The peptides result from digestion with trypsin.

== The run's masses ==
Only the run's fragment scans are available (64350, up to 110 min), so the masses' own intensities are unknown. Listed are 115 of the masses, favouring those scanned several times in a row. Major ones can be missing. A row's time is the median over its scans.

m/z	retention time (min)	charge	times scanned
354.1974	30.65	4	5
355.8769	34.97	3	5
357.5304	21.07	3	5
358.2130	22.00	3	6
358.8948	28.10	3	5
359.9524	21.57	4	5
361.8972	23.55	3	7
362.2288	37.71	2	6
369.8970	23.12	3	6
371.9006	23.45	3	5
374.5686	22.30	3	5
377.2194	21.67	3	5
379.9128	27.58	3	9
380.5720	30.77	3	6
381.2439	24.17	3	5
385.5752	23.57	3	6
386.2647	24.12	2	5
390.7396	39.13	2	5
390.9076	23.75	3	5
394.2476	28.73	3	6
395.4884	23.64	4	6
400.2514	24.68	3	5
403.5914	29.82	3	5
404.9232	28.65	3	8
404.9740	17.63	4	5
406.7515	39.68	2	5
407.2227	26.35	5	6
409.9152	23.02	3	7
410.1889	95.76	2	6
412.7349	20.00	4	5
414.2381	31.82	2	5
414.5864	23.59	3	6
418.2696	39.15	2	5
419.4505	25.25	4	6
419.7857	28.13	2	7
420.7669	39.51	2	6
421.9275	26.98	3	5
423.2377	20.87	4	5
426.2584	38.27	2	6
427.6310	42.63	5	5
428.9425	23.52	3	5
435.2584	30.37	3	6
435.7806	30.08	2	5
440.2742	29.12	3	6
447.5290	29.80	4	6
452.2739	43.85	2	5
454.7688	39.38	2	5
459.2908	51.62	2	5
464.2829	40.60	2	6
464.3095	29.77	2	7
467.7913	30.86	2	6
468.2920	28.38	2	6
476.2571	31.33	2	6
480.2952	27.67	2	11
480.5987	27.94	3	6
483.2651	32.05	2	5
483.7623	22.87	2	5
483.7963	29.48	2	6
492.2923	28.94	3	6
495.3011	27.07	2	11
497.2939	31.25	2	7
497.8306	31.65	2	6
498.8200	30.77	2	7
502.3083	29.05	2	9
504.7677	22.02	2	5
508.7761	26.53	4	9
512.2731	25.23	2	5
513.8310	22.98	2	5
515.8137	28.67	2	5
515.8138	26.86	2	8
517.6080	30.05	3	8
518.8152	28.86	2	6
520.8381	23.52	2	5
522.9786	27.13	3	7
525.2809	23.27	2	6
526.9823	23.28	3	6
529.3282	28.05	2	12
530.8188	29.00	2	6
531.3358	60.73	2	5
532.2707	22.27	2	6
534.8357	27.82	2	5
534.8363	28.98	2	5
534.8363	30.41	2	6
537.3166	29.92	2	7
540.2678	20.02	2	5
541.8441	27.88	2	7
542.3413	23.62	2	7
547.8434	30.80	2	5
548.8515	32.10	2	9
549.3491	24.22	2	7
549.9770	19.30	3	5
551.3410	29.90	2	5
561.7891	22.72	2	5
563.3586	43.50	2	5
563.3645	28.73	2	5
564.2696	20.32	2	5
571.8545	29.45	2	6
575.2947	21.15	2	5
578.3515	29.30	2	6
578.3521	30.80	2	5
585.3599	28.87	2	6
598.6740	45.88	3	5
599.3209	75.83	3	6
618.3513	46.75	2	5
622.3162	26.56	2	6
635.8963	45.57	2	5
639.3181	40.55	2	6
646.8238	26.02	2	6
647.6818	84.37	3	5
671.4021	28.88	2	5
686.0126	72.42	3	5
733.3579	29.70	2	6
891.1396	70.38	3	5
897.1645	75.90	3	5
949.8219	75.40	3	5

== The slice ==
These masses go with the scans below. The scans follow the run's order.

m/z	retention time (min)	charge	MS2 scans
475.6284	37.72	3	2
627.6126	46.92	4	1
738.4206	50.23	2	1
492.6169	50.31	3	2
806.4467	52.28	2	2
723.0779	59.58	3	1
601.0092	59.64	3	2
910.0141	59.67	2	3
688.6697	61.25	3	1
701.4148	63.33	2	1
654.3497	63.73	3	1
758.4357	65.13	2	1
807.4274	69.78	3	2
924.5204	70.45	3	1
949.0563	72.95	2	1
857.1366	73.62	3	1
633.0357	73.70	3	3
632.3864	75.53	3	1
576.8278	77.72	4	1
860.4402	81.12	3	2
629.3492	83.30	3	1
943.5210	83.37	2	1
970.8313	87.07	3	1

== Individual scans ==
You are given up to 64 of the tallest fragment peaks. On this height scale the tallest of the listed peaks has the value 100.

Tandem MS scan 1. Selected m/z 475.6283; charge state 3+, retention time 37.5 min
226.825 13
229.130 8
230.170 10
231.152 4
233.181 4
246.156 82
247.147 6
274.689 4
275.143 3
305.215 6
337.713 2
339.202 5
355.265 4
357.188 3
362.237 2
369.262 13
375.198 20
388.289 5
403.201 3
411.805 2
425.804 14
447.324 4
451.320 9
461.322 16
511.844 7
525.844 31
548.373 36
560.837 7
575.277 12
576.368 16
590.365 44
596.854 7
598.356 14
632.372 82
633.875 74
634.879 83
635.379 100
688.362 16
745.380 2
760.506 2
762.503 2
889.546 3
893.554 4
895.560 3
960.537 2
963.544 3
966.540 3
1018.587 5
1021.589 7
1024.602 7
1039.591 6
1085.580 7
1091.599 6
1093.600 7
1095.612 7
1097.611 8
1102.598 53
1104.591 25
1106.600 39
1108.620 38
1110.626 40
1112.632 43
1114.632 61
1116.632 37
Explained peaks:
| m/z | ion |
|---|---|
| 246.16 | y2 +AR |
| 375.20 | y3 +E |
| 575.28 | y5 +AE |
| 688.36 | y6 +I |
| 369.26 | b1^2 +(tmtpro)-K(tmtpro) |
| 425.80 | b2^2 +I |
| 461.32 | b3^2 +A |
| 525.84 | b4^2 +E |
| 590.37 | b5^2 +E |
| 229.13 | y2-17 |
| 357.19 | y3-18 |
| 305.22 | whole tag |
Peptide candidates:
1) (tmtpro)-K(tmtpro)IAEEAR [high, 98%]

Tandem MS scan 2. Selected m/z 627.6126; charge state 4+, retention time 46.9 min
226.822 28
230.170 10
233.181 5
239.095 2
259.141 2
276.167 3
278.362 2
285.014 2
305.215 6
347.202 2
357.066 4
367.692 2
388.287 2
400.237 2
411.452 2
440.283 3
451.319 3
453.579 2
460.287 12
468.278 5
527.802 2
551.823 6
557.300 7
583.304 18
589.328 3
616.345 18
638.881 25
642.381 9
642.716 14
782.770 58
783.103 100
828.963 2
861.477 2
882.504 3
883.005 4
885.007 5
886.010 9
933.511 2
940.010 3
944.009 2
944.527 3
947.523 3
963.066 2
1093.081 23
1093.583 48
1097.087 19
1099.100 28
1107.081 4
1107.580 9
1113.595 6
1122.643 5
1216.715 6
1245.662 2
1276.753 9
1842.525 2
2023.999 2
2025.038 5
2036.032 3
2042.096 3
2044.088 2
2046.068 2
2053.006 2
Explained peaks:
| m/z | ion |
|---|---|
| 276.17 | y2 +TR |
| 347.20 | y3 +A |
| 460.29 | y4 +L |
| 589.33 | y5 +E |
| 1276.75 | y9 |
| 638.88 | y9^2 |
| 963.07 | y12^2 +SK(tmtpro)E |
| 642.38 | y12^3 |
| 468.28 | b1 +(tmtpro)-Y |
| 583.30 | b2 +D |
| 551.82 | b4^2 +SK(tmtpro) |
| 616.35 | b5^2 +E |
| 259.14 | y2-17 |
| 440.28 | a1 |
| 305.22 | whole tag |
| 642.72 | y12^3 M+1 |
Peptide candidates:
1) (tmtpro)-YDSK(tmtpro)EPGK(tmtpro)TELATR [high, 99%]

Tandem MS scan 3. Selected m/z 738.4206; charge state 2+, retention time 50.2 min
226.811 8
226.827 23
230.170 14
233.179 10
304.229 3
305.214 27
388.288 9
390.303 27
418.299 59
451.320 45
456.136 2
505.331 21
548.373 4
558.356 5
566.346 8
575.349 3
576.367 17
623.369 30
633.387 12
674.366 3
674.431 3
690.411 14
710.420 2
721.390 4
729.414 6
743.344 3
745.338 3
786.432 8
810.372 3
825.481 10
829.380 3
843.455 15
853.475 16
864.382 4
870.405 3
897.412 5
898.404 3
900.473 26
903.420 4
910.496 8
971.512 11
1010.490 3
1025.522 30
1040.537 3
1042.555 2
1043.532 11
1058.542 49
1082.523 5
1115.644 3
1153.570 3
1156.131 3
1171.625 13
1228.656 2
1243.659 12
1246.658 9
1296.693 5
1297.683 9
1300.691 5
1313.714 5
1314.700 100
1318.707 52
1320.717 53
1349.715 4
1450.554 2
Explained peaks:
| m/z | ion |
|---|---|
| 451.32 | y1 +K(tmtpro) |
| 566.35 | y2 +D |
| 623.37 | y3 +G |
| 786.43 | y4 +Y |
| 843.46 | y5 +G |
| 900.47 | y6 +G |
| 971.51 | y7 +A |
| 1058.54 | y8 +S |
| 418.30 | b1 +(tmtpro)-I |
| 505.33 | b2 +S |
| 576.37 | b3 +A |
| 633.39 | b4 +G |
| 690.41 | b5 +G |
| 853.48 | b6 +Y |
| 910.50 | b7 +G |
| 1025.52 | b8 +D |
| 1040.54 | y8-18 |
| 558.36 | b3-18 |
| 390.30 | a1 |
| 548.37 | a3 |
| 825.48 | a6 |
| 729.41 | p-18^2 |
| 305.21 | whole tag |
Peptide candidates:
1) (tmtpro)-ISAGGYGDK(tmtpro) [high, 99%]

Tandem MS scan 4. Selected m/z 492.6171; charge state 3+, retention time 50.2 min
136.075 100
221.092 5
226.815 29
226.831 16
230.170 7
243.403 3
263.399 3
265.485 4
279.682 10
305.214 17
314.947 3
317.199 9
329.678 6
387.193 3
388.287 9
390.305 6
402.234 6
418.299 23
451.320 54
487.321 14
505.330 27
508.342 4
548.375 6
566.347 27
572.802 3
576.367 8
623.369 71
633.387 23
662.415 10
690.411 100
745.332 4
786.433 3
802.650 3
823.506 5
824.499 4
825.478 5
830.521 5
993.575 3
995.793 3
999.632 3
Same neutral mass as scan 3, at another charge and at about the same time. Recurring here: scan 3's b2, b3, b4, b5, y1, y2, y3 and y4.
Explained peaks:
| m/z | ion |
|---|---|
| 451.32 | y1 +K(tmtpro) |
| 566.35 | y2 +D |
| 623.37 | y3 +G |
| 786.43 | y4 +Y |
| 418.30 | b1 +(tmtpro)-I |
| 505.33 | b2 +S |
| 576.37 | b3 +A |
| 633.39 | b4 +G |
| 690.41 | b5 +G |
| 487.32 | b2-18 |
| 390.31 | a1 |
| 548.38 | a3 |
| 662.42 | a5 |
| 221.09 | internal GY |
| 136.08 | Y immonium |
| 305.21 | whole tag |
Peptide candidates:
1) (tmtpro)-ISAGGYGDK(tmtpro) [high, 99%]

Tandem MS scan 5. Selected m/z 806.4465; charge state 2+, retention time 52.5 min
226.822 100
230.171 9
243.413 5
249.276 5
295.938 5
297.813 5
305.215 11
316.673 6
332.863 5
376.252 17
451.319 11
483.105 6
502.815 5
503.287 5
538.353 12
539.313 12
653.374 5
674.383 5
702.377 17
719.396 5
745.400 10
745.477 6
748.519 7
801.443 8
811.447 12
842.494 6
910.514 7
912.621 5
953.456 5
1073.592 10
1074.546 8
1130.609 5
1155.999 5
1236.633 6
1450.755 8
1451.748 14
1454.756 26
Explained peaks:
| m/z | ion |
|---|---|
| 451.32 | y1 +K(tmtpro) |
| 538.35 | y2 +S |
| 653.37 | y3 +D |
| 811.45 | y5 +GT |
| 910.51 | y6 +V |
| 1073.59 | y7 +Y |
| 1236.63 | y8 +Y |
| 376.25 | b1 +(tmtpro)-A |
| 539.31 | b2 +Y |
| 702.38 | b3 +Y |
| 801.44 | b4 +V |
| 1074.55 | b7 +GTD |
| 674.38 | a3 |
| 305.22 | whole tag |
Peptide candidates:
1) (tmtpro)-AYYVGTDSK(tmtpro) [high, 99%]

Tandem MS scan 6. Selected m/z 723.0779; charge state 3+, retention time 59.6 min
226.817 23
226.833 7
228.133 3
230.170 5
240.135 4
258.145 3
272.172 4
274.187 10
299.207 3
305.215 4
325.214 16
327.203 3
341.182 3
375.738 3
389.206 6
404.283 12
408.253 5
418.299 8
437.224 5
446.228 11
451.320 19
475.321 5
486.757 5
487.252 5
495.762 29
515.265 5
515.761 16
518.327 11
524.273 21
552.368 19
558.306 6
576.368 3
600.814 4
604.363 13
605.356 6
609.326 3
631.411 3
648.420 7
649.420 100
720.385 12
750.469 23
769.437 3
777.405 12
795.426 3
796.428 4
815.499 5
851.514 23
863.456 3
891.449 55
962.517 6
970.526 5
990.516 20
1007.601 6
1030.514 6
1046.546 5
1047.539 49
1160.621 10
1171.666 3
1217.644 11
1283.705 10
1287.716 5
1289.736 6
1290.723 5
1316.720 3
Explained peaks:
| m/z | ion |
|---|---|
| 451.32 | y1 +K(tmtpro) |
| 552.37 | y2 +T |
| 649.42 | y3 +P |
| 325.21 | y3^2 |
| 750.47 | y4 +T |
| 375.74 | y4^2 |
| 851.51 | y5 +T |
| 1007.60 | y7 +GV |
| 404.28 | b1 +(tmtpro)-V |
| 518.33 | b2 +N |
| 605.36 | b3 +S |
| 720.39 | b4 +D |
| 777.41 | b5 +G |
| 891.45 | b6 +N |
| 990.52 | b7 +V |
| 1047.54 | b8 +G |
| 1160.62 | b9 +I |
| 1217.64 | b10 +G |
| 1316.72 | b11 +V |
| 631.41 | y3-18 |
| 1030.51 | b8-17 |
| 863.46 | a6 |
| 962.52 | a7 |
| 228.13 | internal GIG |
| 240.14 | internal GVT-18 |
| 258.15 | internal GVT |
| 327.20 | internal VGIG |
| 305.22 | whole tag |
Peptide candidates:
1) (tmtpro)-VNSDGNVGIGVTTPTK(tmtpro) [high, 99%]

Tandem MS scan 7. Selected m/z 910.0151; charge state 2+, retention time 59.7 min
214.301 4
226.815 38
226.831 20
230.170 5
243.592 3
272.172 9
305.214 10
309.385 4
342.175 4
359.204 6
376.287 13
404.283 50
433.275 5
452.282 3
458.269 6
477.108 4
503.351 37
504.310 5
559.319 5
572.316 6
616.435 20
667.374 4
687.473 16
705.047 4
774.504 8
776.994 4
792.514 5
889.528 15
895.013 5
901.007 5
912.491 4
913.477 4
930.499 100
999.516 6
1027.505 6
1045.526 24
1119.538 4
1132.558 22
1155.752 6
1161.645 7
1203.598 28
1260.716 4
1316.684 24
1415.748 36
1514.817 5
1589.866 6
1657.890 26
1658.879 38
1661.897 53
Explained peaks:
| m/z | ion |
|---|---|
| 272.17 | y2 +PR |
| 359.20 | y3 +S |
| 458.27 | y4 +V |
| 559.32 | y5 +T |
| 930.50 | y9 |
| 1045.53 | y10 +N(deam) |
| 1132.56 | y11 +S |
| 1203.60 | y12 +A |
| 1316.68 | y13 +L |
| 1415.75 | y14 +V |
| 404.28 | b1 +(tmtpro)-V |
| 503.35 | b2 +V |
| 616.44 | b3 +L |
| 687.47 | b4 +A |
| 774.50 | b5 +S |
| 889.53 | b6 +N(deam) |
| 1161.65 | b9 +GSQ |
| 1260.72 | b10 +V |
| 342.18 | y3-17 |
| 912.49 | y9-18 |
| 913.48 | y9-17 |
| 376.29 | a1 |
| 901.01 | p-18^2 |
| 305.21 | whole tag |
Peptide candidates:
1) (tmtpro)-VVLASN(deam)GSQVTVSPR [high, 99%]

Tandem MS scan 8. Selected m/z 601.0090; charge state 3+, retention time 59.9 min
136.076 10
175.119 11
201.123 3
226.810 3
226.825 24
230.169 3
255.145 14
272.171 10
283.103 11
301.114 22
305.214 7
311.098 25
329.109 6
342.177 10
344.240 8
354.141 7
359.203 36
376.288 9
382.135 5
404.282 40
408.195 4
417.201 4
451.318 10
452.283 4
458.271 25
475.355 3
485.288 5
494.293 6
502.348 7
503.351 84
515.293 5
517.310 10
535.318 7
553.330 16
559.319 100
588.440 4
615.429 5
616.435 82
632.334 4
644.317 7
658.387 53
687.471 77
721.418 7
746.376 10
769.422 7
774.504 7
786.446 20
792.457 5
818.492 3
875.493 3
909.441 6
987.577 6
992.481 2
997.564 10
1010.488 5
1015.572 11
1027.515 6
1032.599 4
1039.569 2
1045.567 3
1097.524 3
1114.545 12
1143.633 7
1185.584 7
Compared with scan 7, this peptide measures about 18.01 Da lighter. Recurring here: that scan's b2, b3, b4, b5, y2, y3, y4 and y5. Shifted by that mass: that scan's b9 to 1143.63, y10 to 1027.52, y11 to 1114.55, y12 to 1185.58.
Explained peaks:
| m/z | ion |
|---|---|
| 175.12 | y1 +R |
| 272.17 | y2 +P |
| 359.20 | y3 +S |
| 458.27 | y4 +V |
| 559.32 | y5 +T |
| 658.39 | y6 +V |
| 786.45 | y7 +Q |
| 1027.52 | y10 +N(-nh3)GS |
| 1114.55 | y11 +S |
| 1185.58 | y12 +A |
| 404.28 | b1 +(tmtpro)-V |
| 503.35 | b2 +V |
| 616.44 | b3 +L |
| 687.47 | b4 +A |
| 774.50 | b5 +S |
| 1015.57 | b8 +N(-nh3)GS |
| 1143.63 | b9 +Q |
| 255.15 | y2-17 |
| 342.18 | y3-17 |
| 769.42 | y7-17 |
| 1010.49 | y10-17 |
| 1097.52 | y11-17 |
| 997.56 | b8-18 |
| 376.29 | a1 |
| 475.36 | a2 |
| 588.44 | a3 |
| 987.58 | a8 |
| 201.12 | internal VT |
| 329.11 | internal SN(-nh3)GS |
| 305.21 | whole tag |
Peptide candidates:
1) (tmtpro)-VVLASN(-nh3)GSQVTVSPR [medium, 70%]
2) something unlisted [very low, 30%]

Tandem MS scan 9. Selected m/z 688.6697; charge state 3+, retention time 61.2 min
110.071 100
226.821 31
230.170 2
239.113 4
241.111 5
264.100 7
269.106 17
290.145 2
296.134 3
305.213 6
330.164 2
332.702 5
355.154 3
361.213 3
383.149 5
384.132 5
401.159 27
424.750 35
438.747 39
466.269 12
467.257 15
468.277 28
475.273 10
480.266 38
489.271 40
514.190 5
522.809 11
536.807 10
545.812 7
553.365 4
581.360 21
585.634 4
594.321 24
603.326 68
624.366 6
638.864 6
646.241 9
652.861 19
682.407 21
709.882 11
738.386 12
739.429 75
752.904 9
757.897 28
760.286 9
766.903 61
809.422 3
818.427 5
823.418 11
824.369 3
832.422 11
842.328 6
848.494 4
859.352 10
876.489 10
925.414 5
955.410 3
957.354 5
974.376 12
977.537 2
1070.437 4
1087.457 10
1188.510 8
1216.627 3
Explained peaks:
| m/z | ion |
|---|---|
| 264.10 | y2 +MN |
| 401.16 | y3 +H |
| 646.24 | y6 +GGM |
| 760.29 | y7 +N |
| 859.35 | y8 +V |
| 974.38 | y9 +D |
| 1087.46 | y10 +L |
| 1188.51 | y11 +T |
| 468.28 | b1 +(tmtpro)-Y |
| 581.36 | b2 +I |
| 682.41 | b3 +T |
| 739.43 | b4 +G |
| 876.49 | b5 +H |
| 438.75 | b5^2 |
| 977.54 | b6 +T |
| 489.27 | b6^2 |
| 545.81 | b7^2 +L |
| 603.33 | b8^2 +D |
| 652.86 | b9^2 +V |
| 709.88 | b10^2 +N |
| 738.39 | b11^2 +G |
| 766.90 | b12^2 +G |
| 832.42 | b13^2 +M |
| 383.15 | y3-18 |
| 384.13 | y3-17 |
| 514.19 | y4-18 |
| 842.33 | y8-17 |
| 957.35 | y9-17 |
| 1070.44 | y10-17 |
| 480.27 | b6-18^2 |
| 536.81 | b7-18^2 |
| 594.32 | b8-18^2 |
| 757.90 | b12-18^2 |
| 823.42 | b13-18^2 |
| 553.37 | a2 |
| 848.49 | a5 |
| 239.11 | internal HT |
| 241.11 | internal MH-28 |
| 269.11 | internal MH |
| 296.13 | internal TGH |
| 330.16 | internal TLD |
| 110.07 | H immonium |
| 305.21 | whole tag |
Peptide candidates:
1) (tmtpro)-YITGHTLDVNGGMHMN [high, 99%]

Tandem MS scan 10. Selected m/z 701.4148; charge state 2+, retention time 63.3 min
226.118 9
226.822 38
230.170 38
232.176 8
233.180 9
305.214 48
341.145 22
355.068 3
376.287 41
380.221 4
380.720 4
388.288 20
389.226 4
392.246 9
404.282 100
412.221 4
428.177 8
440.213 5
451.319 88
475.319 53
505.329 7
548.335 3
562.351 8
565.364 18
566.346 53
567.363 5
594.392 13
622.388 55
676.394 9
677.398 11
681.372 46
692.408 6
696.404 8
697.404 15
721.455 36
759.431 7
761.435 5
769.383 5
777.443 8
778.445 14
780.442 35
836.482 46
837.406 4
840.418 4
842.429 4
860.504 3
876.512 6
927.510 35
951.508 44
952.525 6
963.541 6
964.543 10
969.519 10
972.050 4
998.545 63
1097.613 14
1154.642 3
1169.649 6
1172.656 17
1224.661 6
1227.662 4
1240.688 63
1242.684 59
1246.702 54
Explained peaks:
| m/z | ion |
|---|---|
| 451.32 | y1 +K(tmtpro) |
| 566.35 | y2 +D |
| 681.37 | y3 +D |
| 780.44 | y4 +V |
| 927.51 | y5 +F |
| 998.55 | y6 +A |
| 404.28 | b1 +(tmtpro)-V |
| 475.32 | b2 +A |
| 622.39 | b3 +F |
| 721.46 | b4 +V |
| 836.48 | b5 +D |
| 951.51 | b6 +D |
| 548.34 | y2-18 |
| 376.29 | a1 |
| 594.39 | a3 |
| 692.41 | p-18^2 |
| 305.21 | whole tag |
Peptide candidates:
1) (tmtpro)-VAFVDDK(tmtpro) [high, 99%]
Looks chimeric with: (tmtpro)-SIGNTVSPQDVMNK(tmtpro) (3+, m/z 700.05): b2 505.33, b3 562.35, y2 565.36, b4 676.39, y3 696.40, b5 777.44, b6 876.51, b7 963.54

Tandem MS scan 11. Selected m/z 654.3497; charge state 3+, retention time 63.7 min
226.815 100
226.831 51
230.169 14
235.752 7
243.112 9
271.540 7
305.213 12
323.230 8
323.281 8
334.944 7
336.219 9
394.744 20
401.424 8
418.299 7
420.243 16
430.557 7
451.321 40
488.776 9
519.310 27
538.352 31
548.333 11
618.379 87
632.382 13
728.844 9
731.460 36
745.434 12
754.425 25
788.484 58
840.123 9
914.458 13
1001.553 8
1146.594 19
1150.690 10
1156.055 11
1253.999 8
Explained peaks:
| m/z | ion |
|---|---|
| 451.32 | y1 +K(tmtpro) |
| 538.35 | y2 +S |
| 754.43 | y4 +TD |
| 914.46 | y5 +C(cam) |
| 420.24 | b1 +(tmtpro)-D |
| 519.31 | b2 +V |
| 618.38 | b3 +V |
| 731.46 | b4 +I |
| 788.48 | b5 +G |
| 305.21 | whole tag |
Peptide candidates:
1) (tmtpro)-DVVIGMGAC(cam)TDSK(tmtpro) [high, 99%]

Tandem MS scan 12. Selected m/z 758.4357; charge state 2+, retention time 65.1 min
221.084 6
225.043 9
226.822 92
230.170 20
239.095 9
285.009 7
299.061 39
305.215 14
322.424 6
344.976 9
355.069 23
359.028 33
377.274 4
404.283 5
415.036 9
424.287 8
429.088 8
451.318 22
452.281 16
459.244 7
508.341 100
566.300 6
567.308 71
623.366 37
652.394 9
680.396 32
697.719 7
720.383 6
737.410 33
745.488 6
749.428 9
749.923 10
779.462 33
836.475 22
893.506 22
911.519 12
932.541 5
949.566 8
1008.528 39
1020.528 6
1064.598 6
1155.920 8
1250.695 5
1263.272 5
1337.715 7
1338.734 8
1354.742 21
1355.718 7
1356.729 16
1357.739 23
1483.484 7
Explained peaks:
| m/z | ion |
|---|---|
| 451.32 | y1 +K(tmtpro) |
| 508.34 | y2 +G |
| 623.37 | y3 +N(deam) |
| 737.41 | y4 +N |
| 836.48 | y5 +V |
| 949.57 | y6 +I |
| 1064.60 | y7 +D |
| 452.28 | b1 +(tmtpro)-F |
| 567.31 | b2 +D |
| 680.40 | b3 +I |
| 779.46 | b4 +V |
| 893.51 | b5 +N |
| 1008.53 | b6 +N(deam) |
| 720.38 | y4-17 |
| 932.54 | y6-17 |
| 424.29 | a1 |
| 652.39 | a3 |
| 749.43 | p-18^2 |
| 749.92 | p-17^2 |
| 305.22 | whole tag |
Peptide candidates:
1) (tmtpro)-FDIVNN(deam)GK(tmtpro) [high, 99%]

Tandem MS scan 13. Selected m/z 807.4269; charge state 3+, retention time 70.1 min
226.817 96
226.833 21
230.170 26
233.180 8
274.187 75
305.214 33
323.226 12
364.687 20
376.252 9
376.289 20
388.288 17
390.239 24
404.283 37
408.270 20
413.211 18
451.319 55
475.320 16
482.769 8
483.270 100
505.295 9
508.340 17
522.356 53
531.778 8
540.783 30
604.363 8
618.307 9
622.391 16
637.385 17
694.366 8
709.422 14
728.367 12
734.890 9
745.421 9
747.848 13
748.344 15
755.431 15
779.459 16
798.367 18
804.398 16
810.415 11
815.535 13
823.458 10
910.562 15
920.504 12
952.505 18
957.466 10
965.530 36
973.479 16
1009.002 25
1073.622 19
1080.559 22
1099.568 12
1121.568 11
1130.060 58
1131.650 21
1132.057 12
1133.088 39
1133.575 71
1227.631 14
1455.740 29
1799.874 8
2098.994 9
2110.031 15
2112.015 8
Explained peaks:
| m/z | ion |
|---|---|
| 451.32 | y1 +K(tmtpro) |
| 508.34 | y2 +G |
| 779.46 | y4 +RD |
| 390.24 | y4^2 |
| 965.53 | y6 +AD |
| 483.27 | y6^2 |
| 1080.56 | y7 +N(deam) |
| 540.78 | y7^2 |
| 734.89 | y10^2 +FQL |
| 973.48 | y15^2 |
| 1009.00 | y16^2 +A |
| 404.28 | b1 +(tmtpro)-V |
| 475.32 | b2 +A |
| 622.39 | b3 +F |
| 709.42 | b4 +S |
| 823.46 | b6 +GG |
| 952.51 | b7 +E |
| 1099.57 | b8 +F |
| 1227.63 | b9 +Q |
| 1455.74 | b11 +LN(deam) |
| 531.78 | y7-18^2 |
| 376.29 | a1 |
| 305.21 | whole tag |
Peptide candidates:
1) (tmtpro)-VAFSGGEFQLN(deam)ADRDGK(tmtpro) [high, 99%]

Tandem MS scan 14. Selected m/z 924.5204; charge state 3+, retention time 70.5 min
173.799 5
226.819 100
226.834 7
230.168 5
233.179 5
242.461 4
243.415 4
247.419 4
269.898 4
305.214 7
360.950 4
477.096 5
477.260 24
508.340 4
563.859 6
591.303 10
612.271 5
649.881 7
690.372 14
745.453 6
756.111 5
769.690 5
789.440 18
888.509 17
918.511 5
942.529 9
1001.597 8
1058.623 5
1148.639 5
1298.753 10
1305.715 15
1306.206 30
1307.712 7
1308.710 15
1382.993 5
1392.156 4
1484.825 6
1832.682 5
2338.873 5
Explained peaks:
| m/z | ion |
|---|---|
| 508.34 | y2 +GK(tmtpro) |
| 563.86 | y5^2 +EGK(tmtpro) |
| 1298.75 | y7 +GD |
| 649.88 | y7^2 |
| 1484.83 | y8 +W |
| 942.53 | y12^2 |
| 477.26 | b2 +(tmtpro)-GN(deam) |
| 591.30 | b3 +N |
| 690.37 | b4 +V |
| 789.44 | b5 +V |
| 888.51 | b6 +V |
| 1001.60 | b7 +L |
| 1058.62 | b8 +G |
| 918.51 | p-18^3 |
| 305.21 | whole tag |
Peptide candidates:
1) (tmtpro)-GN(deam)NVVVLGTQWGDEGK(tmtpro)GK(tmtpro) [fairly high, 95%]

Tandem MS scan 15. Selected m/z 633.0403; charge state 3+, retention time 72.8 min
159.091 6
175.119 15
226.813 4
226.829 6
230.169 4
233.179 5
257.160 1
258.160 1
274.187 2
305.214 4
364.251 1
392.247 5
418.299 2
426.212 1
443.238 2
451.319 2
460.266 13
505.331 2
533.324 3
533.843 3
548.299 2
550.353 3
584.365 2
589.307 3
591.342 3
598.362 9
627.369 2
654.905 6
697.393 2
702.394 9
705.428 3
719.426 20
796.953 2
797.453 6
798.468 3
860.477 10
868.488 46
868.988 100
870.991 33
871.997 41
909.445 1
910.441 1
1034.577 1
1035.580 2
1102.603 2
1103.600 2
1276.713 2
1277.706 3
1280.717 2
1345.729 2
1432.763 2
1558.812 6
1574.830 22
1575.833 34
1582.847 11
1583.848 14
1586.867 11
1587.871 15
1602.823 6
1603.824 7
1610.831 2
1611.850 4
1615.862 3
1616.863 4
Explained peaks:
| m/z | ion |
|---|---|
| 175.12 | y1 +R |
| 274.19 | y2 +V |
| 460.27 | y3 +W |
| 589.31 | y4 +E |
| 702.39 | y5 +L |
| 392.25 | b1 +(tmtpro)-S |
| 505.33 | b2 +I |
| 533.84 | b4^2 +EK(tmtpro) |
| 598.36 | b5^2 +E |
| 654.91 | b6^2 +L |
| 719.43 | b7^2 +E |
| 257.16 | y2-17 |
| 443.24 | y3-17 |
| 364.25 | a1 |
| 627.37 | p-17^3 |
| 159.09 | W immonium |
| 305.21 | whole tag |
Peptide candidates:
1) (tmtpro)-SIEK(tmtpro)ELEWVR [high, 99%]

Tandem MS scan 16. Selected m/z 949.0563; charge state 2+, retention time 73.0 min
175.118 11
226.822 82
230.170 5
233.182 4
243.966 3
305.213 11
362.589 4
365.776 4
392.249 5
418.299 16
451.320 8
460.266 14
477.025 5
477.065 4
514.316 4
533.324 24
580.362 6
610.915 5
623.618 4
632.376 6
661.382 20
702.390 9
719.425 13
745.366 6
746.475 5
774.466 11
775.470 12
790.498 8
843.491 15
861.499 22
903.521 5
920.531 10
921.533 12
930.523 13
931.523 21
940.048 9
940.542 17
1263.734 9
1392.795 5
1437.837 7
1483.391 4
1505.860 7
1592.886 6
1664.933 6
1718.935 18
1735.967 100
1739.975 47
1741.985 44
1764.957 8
The same neutral mass as scan 15, at another charge and at about the same time. Recurring here: scan 15's b1, b7^2, y1, y3 and y5.
Explained peaks:
| m/z | ion |
|---|---|
| 175.12 | y1 +R |
| 460.27 | y3 +WV |
| 702.39 | y5 +LE |
| 1263.73 | y7 +K(tmtpro)E |
| 632.38 | y7^2 |
| 1392.80 | y8 +E |
| 1505.86 | y9 +I |
| 392.25 | b1 +(tmtpro)-S |
| 1437.84 | b7 |
| 719.43 | b7^2 |
| 940.05 | p-18^2 |
| 940.54 | p-17^2 |
| 305.21 | whole tag |
Peptide candidates:
1) (tmtpro)-SIEK(tmtpro)ELEWVR [high, 99%]

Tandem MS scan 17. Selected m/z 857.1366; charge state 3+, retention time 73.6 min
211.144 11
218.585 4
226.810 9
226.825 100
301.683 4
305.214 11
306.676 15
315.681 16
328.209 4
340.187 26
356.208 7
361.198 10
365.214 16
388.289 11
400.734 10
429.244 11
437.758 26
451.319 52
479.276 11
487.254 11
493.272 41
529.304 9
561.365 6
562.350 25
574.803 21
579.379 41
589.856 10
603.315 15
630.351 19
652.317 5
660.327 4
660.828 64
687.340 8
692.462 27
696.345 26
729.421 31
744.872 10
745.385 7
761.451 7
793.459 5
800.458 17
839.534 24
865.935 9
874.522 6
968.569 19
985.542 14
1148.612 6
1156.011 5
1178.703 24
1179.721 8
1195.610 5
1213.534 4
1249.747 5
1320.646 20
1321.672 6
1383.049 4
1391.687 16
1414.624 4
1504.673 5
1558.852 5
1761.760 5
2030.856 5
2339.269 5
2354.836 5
Explained peaks:
| m/z | ion |
|---|---|
| 451.32 | y1 +K(tmtpro) |
| 579.38 | y2 +Q |
| 692.46 | y3 +L |
| 839.53 | y4 +F |
| 968.57 | y5 +E |
| 1178.70 | y7 +PI |
| 589.86 | y7^2 |
| 1249.75 | y8 +A |
| 529.30 | b2 +(tmtpro)-SH |
| 630.35 | b3 +T |
| 315.68 | b3^2 |
| 729.42 | b4 +V |
| 365.21 | b4^2 |
| 800.46 | b5 +A |
| 400.73 | b5^2 |
| 429.24 | b6^2 +G |
| 985.54 | b7 +Q |
| 493.27 | b7^2 |
| 1148.61 | b8 +Y |
| 574.80 | b8^2 |
| 603.32 | b9^2 +G |
| 1320.65 | b10 +D |
| 660.83 | b10^2 |
| 1391.69 | b11 +A |
| 696.35 | b11^2 |
| 744.87 | b12^2 +P |
| 865.94 | b14^2 +IE |
| 561.37 | y2-18 |
| 562.35 | y2-17 |
| 306.68 | b3-18^2 |
| 356.21 | b4-18^2 |
| 652.32 | b10-17^2 |
| 687.34 | b11-18^2 |
| 211.14 | internal PI |
| 340.19 | internal PIE |
| 487.25 | internal PIEF |
| 305.21 | whole tag |
Peptide candidates:
1) (tmtpro)-SHTVAGQYGDAPIEFLQK(tmtpro) [high, 99%]

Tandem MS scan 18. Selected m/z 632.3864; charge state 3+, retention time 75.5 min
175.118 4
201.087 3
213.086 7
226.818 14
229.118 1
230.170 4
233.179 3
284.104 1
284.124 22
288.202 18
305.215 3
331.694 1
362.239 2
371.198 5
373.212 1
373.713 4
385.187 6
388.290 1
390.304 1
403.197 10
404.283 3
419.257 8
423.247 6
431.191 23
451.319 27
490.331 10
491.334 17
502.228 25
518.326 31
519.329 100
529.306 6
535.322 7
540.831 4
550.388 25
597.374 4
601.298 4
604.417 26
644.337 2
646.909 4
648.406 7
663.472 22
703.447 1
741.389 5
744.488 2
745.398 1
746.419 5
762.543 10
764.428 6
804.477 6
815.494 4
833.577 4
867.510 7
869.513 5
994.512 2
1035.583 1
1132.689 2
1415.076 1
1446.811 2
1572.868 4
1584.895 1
Explained peaks:
| m/z | ion |
|---|---|
| 175.12 | y1 +R |
| 288.20 | y2 +L |
| 815.49 | y7 |
| 540.83 | b4^2 |
| 597.37 | b5^2 +L |
| 646.91 | b6^2 +V |
| 703.45 | b7^2 +I |
| 804.48 | b9^2 +SD |
| 305.22 | whole tag |
Peptide candidates:
1) (tmtpro)-EK(tmtpro)VDLVISDLR [fairly high, 90%]

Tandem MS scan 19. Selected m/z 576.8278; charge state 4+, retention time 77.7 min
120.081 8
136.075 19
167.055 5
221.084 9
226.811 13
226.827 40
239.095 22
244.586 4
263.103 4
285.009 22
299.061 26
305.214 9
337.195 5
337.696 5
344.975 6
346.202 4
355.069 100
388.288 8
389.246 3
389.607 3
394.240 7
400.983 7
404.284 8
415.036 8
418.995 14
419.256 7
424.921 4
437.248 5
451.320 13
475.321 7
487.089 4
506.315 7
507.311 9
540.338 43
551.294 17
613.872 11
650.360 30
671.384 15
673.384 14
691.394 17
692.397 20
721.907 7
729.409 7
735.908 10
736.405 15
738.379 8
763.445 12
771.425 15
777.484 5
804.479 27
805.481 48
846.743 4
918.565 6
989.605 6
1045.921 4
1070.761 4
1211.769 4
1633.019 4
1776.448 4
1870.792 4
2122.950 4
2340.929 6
Explained peaks:
| m/z | ion |
|---|---|
| 437.25 | y3 +YVR |
| 551.29 | y4 +N |
| 650.36 | y5 +V |
| 763.45 | y6 +I |
| 404.28 | b1 +(tmtpro)-V |
| 475.32 | b2 +A |
| 540.34 | b5^2 +GDK(tmtpro) |
| 613.87 | b6^2 +F |
| 671.38 | b7^2 +D |
| 735.91 | b8^2 +E |
| 771.43 | b9^2 +A |
| 120.08 | F immonium |
| 136.08 | Y immonium |
| 305.21 | whole tag |
| 736.41 | b8^2 M+1 |
Peptide candidates:
1) (tmtpro)-VAGDK(tmtpro)FDEAIVNYVR [high, 99%]

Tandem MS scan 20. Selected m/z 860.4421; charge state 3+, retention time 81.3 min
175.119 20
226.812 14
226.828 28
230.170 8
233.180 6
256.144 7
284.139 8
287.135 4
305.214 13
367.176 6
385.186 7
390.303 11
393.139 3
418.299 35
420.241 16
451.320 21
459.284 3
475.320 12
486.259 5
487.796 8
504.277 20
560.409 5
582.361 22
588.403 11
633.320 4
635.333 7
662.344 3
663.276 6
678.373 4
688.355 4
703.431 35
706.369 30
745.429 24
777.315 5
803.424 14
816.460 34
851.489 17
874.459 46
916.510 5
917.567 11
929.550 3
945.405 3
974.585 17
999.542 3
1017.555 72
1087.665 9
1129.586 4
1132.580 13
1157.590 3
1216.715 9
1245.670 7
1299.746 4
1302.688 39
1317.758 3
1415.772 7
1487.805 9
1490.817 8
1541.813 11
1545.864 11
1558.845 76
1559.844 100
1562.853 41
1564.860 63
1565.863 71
Explained peaks:
| m/z | ion |
|---|---|
| 451.32 | y1 +K(tmtpro) |
| 582.36 | y2 +M |
| 745.43 | y3 +Y |
| 816.46 | y4 +A |
| 929.55 | y5 +I |
| 420.24 | b1 +(tmtpro)-N(deam) |
| 635.33 | b3 +NT |
| 706.37 | b4 +A |
| 803.42 | b5 +P |
| 874.46 | b6 +A |
| 1157.59 | b8 +PW |
| 688.36 | b4-18 |
| 678.37 | a4 |
| 287.14 | internal NTA |
| 367.18 | internal PWT-18 |
| 385.19 | internal PWT |
| 393.14 | internal YDN |
| 663.28 | internal PWTYD |
| 777.32 | internal PWTYDN |
| 305.21 | whole tag |
Peptide candidates:
1) (tmtpro)-N(deam)NTAPAPWTYDNIAYMK(tmtpro) [high, 98%]

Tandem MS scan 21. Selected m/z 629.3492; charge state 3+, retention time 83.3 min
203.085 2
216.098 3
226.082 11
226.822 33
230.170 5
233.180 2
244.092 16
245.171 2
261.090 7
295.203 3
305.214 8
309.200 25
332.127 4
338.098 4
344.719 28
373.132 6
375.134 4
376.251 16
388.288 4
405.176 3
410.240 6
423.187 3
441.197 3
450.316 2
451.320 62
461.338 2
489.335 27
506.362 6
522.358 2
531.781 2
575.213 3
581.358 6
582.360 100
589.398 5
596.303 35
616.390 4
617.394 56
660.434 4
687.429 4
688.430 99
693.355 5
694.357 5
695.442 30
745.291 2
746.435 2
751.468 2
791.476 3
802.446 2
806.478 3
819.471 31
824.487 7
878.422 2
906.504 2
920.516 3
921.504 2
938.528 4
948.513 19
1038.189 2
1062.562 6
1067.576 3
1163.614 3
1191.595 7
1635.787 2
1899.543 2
Explained peaks:
| m/z | ion |
|---|---|
| 451.32 | y1 +K(tmtpro) |
| 582.36 | y2 +M |
| 695.44 | y3 +I |
| 824.49 | y4 +E |
| 938.53 | y5 +N |
| 1067.58 | y6 +E |
| 376.25 | b1 +(tmtpro)-A |
| 489.34 | b2 +L |
| 617.39 | b3 +Q |
| 688.43 | b4 +A |
| 819.47 | b5 +M |
| 948.51 | b6 +E |
| 1062.56 | b7 +N |
| 1191.60 | b8 +E |
| 806.48 | y4-18 |
| 920.52 | y5-18 |
| 921.50 | y5-17 |
| 802.45 | b5-17 |
| 461.34 | a2 |
| 589.40 | a3 |
| 660.43 | a4 |
| 791.48 | a5 |
| 203.09 | internal AM |
| 216.10 | internal EN-28 |
| 226.08 | internal EN-18 |
| 244.09 | internal EN |
| 261.09 | internal ME |
| 332.13 | internal AME |
| 373.13 | internal ENE |
| 375.13 | internal MEN |
| 305.21 | whole tag |
Peptide candidates:
1) (tmtpro)-ALQAMENEIMK(tmtpro) [high, 99%]

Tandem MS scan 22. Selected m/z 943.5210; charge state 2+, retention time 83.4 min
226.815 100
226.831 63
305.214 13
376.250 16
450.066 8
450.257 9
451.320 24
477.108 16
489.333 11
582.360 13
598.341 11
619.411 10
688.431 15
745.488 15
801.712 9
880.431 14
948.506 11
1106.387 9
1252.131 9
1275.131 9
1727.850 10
The same neutral mass as scan 21, in a different charge state and at about the same time. Recurring here: scan 21's b1, b2, b4, b6, y1 and y2.
Explained peaks:
| m/z | ion |
|---|---|
| 451.32 | y1 +K(tmtpro) |
| 582.36 | y2 +M |
| 376.25 | b1 +(tmtpro)-A |
| 489.33 | b2 +L |
| 688.43 | b4 +QA |
| 948.51 | b6 +ME |
| 305.21 | whole tag |
Peptide candidates:
1) (tmtpro)-ALQAMENEIMK(tmtpro) [high, 99%]

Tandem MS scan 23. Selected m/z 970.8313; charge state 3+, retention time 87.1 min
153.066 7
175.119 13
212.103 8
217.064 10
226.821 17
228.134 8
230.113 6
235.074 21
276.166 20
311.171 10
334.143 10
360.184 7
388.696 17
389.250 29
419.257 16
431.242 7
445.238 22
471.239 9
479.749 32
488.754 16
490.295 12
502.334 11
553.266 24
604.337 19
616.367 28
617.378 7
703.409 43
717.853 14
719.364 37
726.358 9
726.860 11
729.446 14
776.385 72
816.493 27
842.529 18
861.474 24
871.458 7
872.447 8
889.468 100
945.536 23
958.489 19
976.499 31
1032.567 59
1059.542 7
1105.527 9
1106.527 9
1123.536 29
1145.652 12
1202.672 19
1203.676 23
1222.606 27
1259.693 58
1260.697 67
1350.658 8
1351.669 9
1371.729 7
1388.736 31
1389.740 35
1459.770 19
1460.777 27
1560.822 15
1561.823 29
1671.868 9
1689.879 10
Explained peaks:
| m/z | ion |
|---|---|
| 175.12 | y1 +R |
| 276.17 | y2 +T |
| 389.25 | y3 +L |
| 502.33 | y4 +I |
| 703.41 | y6 +SN |
| 816.49 | y7 +I |
| 945.54 | y8 +E |
| 1032.57 | y9 +S |
| 1145.65 | y10 +L |
| 1202.67 | y11 +G |
| 1259.69 | y12 +G |
| 1388.74 | y13 +E |
| 1459.77 | y14 +A |
| 1560.82 | y15 +T |
| 419.26 | b1 +(tmtpro)-N |
| 490.30 | b2 +A |
| 604.34 | b3 +N |
| 719.36 | b4 +D |
| 776.39 | b5 +G |
| 889.47 | b6 +I |
| 976.50 | b7 +S |
| 1123.54 | b8 +M(ox) |
| 1222.61 | b9 +V |
| 1350.66 | b10 +Q |
| 1059.54 | y20-17^2 |
| 871.46 | b6-18 |
| 872.45 | b6-17 |
| 958.49 | b7-18 |
| 1105.53 | b8-18 |
| 861.47 | a6 |
| 212.10 | internal QT-18 |
| 217.06 | internal SM(ox)-18 |
| 228.13 | internal VQ |
| 230.11 | internal QT |
| 235.07 | internal SM(ox) |
| 334.14 | internal SM(ox)V |
| 1106.53 | b8-18 M+1 |
| 1203.68 | y11 M+1 |
| 1260.70 | y12 M+1 |
| 1351.67 | b10 M+1 |
| 1389.74 | y13 M+1 |
| 1460.78 | y14 M+1 |
Peptide candidates:
1) (tmtpro)-NANDGISM(ox)VQTAEGGLSEISNILTR [high, 99%]

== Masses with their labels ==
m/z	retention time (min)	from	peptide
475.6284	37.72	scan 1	(tmtpro)-K(tmtpro)IAEEAR
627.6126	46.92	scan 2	(tmtpro)-YDSK(tmtpro)EPGK(tmtpro)TELATR
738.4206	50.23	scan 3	(tmtpro)-ISAGGYGDK(tmtpro)
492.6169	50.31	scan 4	(tmtpro)-ISAGGYGDK(tmtpro)
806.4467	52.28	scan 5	(tmtpro)-AYYVGTDSK(tmtpro)
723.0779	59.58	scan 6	(tmtpro)-VNSDGNVGIGVTTPTK(tmtpro)
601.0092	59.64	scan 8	(tmtpro)-VVLASN(-nh3)GSQVTVSPR (uncertain)
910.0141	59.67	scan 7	(tmtpro)-VVLASN(deam)GSQVTVSPR
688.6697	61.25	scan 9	(tmtpro)-YITGHTLDVNGGMHMN
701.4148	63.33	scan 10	(tmtpro)-VAFVDDK(tmtpro)
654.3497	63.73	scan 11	(tmtpro)-DVVIGMGAC(cam)TDSK(tmtpro)
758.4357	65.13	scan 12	(tmtpro)-FDIVNN(deam)GK(tmtpro)
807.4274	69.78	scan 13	(tmtpro)-VAFSGGEFQLN(deam)ADRDGK(tmtpro)
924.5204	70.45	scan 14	(tmtpro)-GN(deam)NVVVLGTQWGDEGK(tmtpro)GK(tmtpro)
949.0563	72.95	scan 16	(tmtpro)-SIEK(tmtpro)ELEWVR
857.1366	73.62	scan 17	(tmtpro)-SHTVAGQYGDAPIEFLQK(tmtpro)
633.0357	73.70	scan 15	(tmtpro)-SIEK(tmtpro)ELEWVR
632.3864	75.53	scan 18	(tmtpro)-EK(tmtpro)VDLVISDLR
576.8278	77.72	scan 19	(tmtpro)-VAGDK(tmtpro)FDEAIVNYVR
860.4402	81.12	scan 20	(tmtpro)-N(deam)NTAPAPWTYDNIAYMK(tmtpro)
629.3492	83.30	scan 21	(tmtpro)-ALQAMENEIMK(tmtpro)
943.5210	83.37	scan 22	(tmtpro)-ALQAMENEIMK(tmtpro)
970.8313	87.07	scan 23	(tmtpro)-NANDGISM(ox)VQTAEGGLSEISNILTR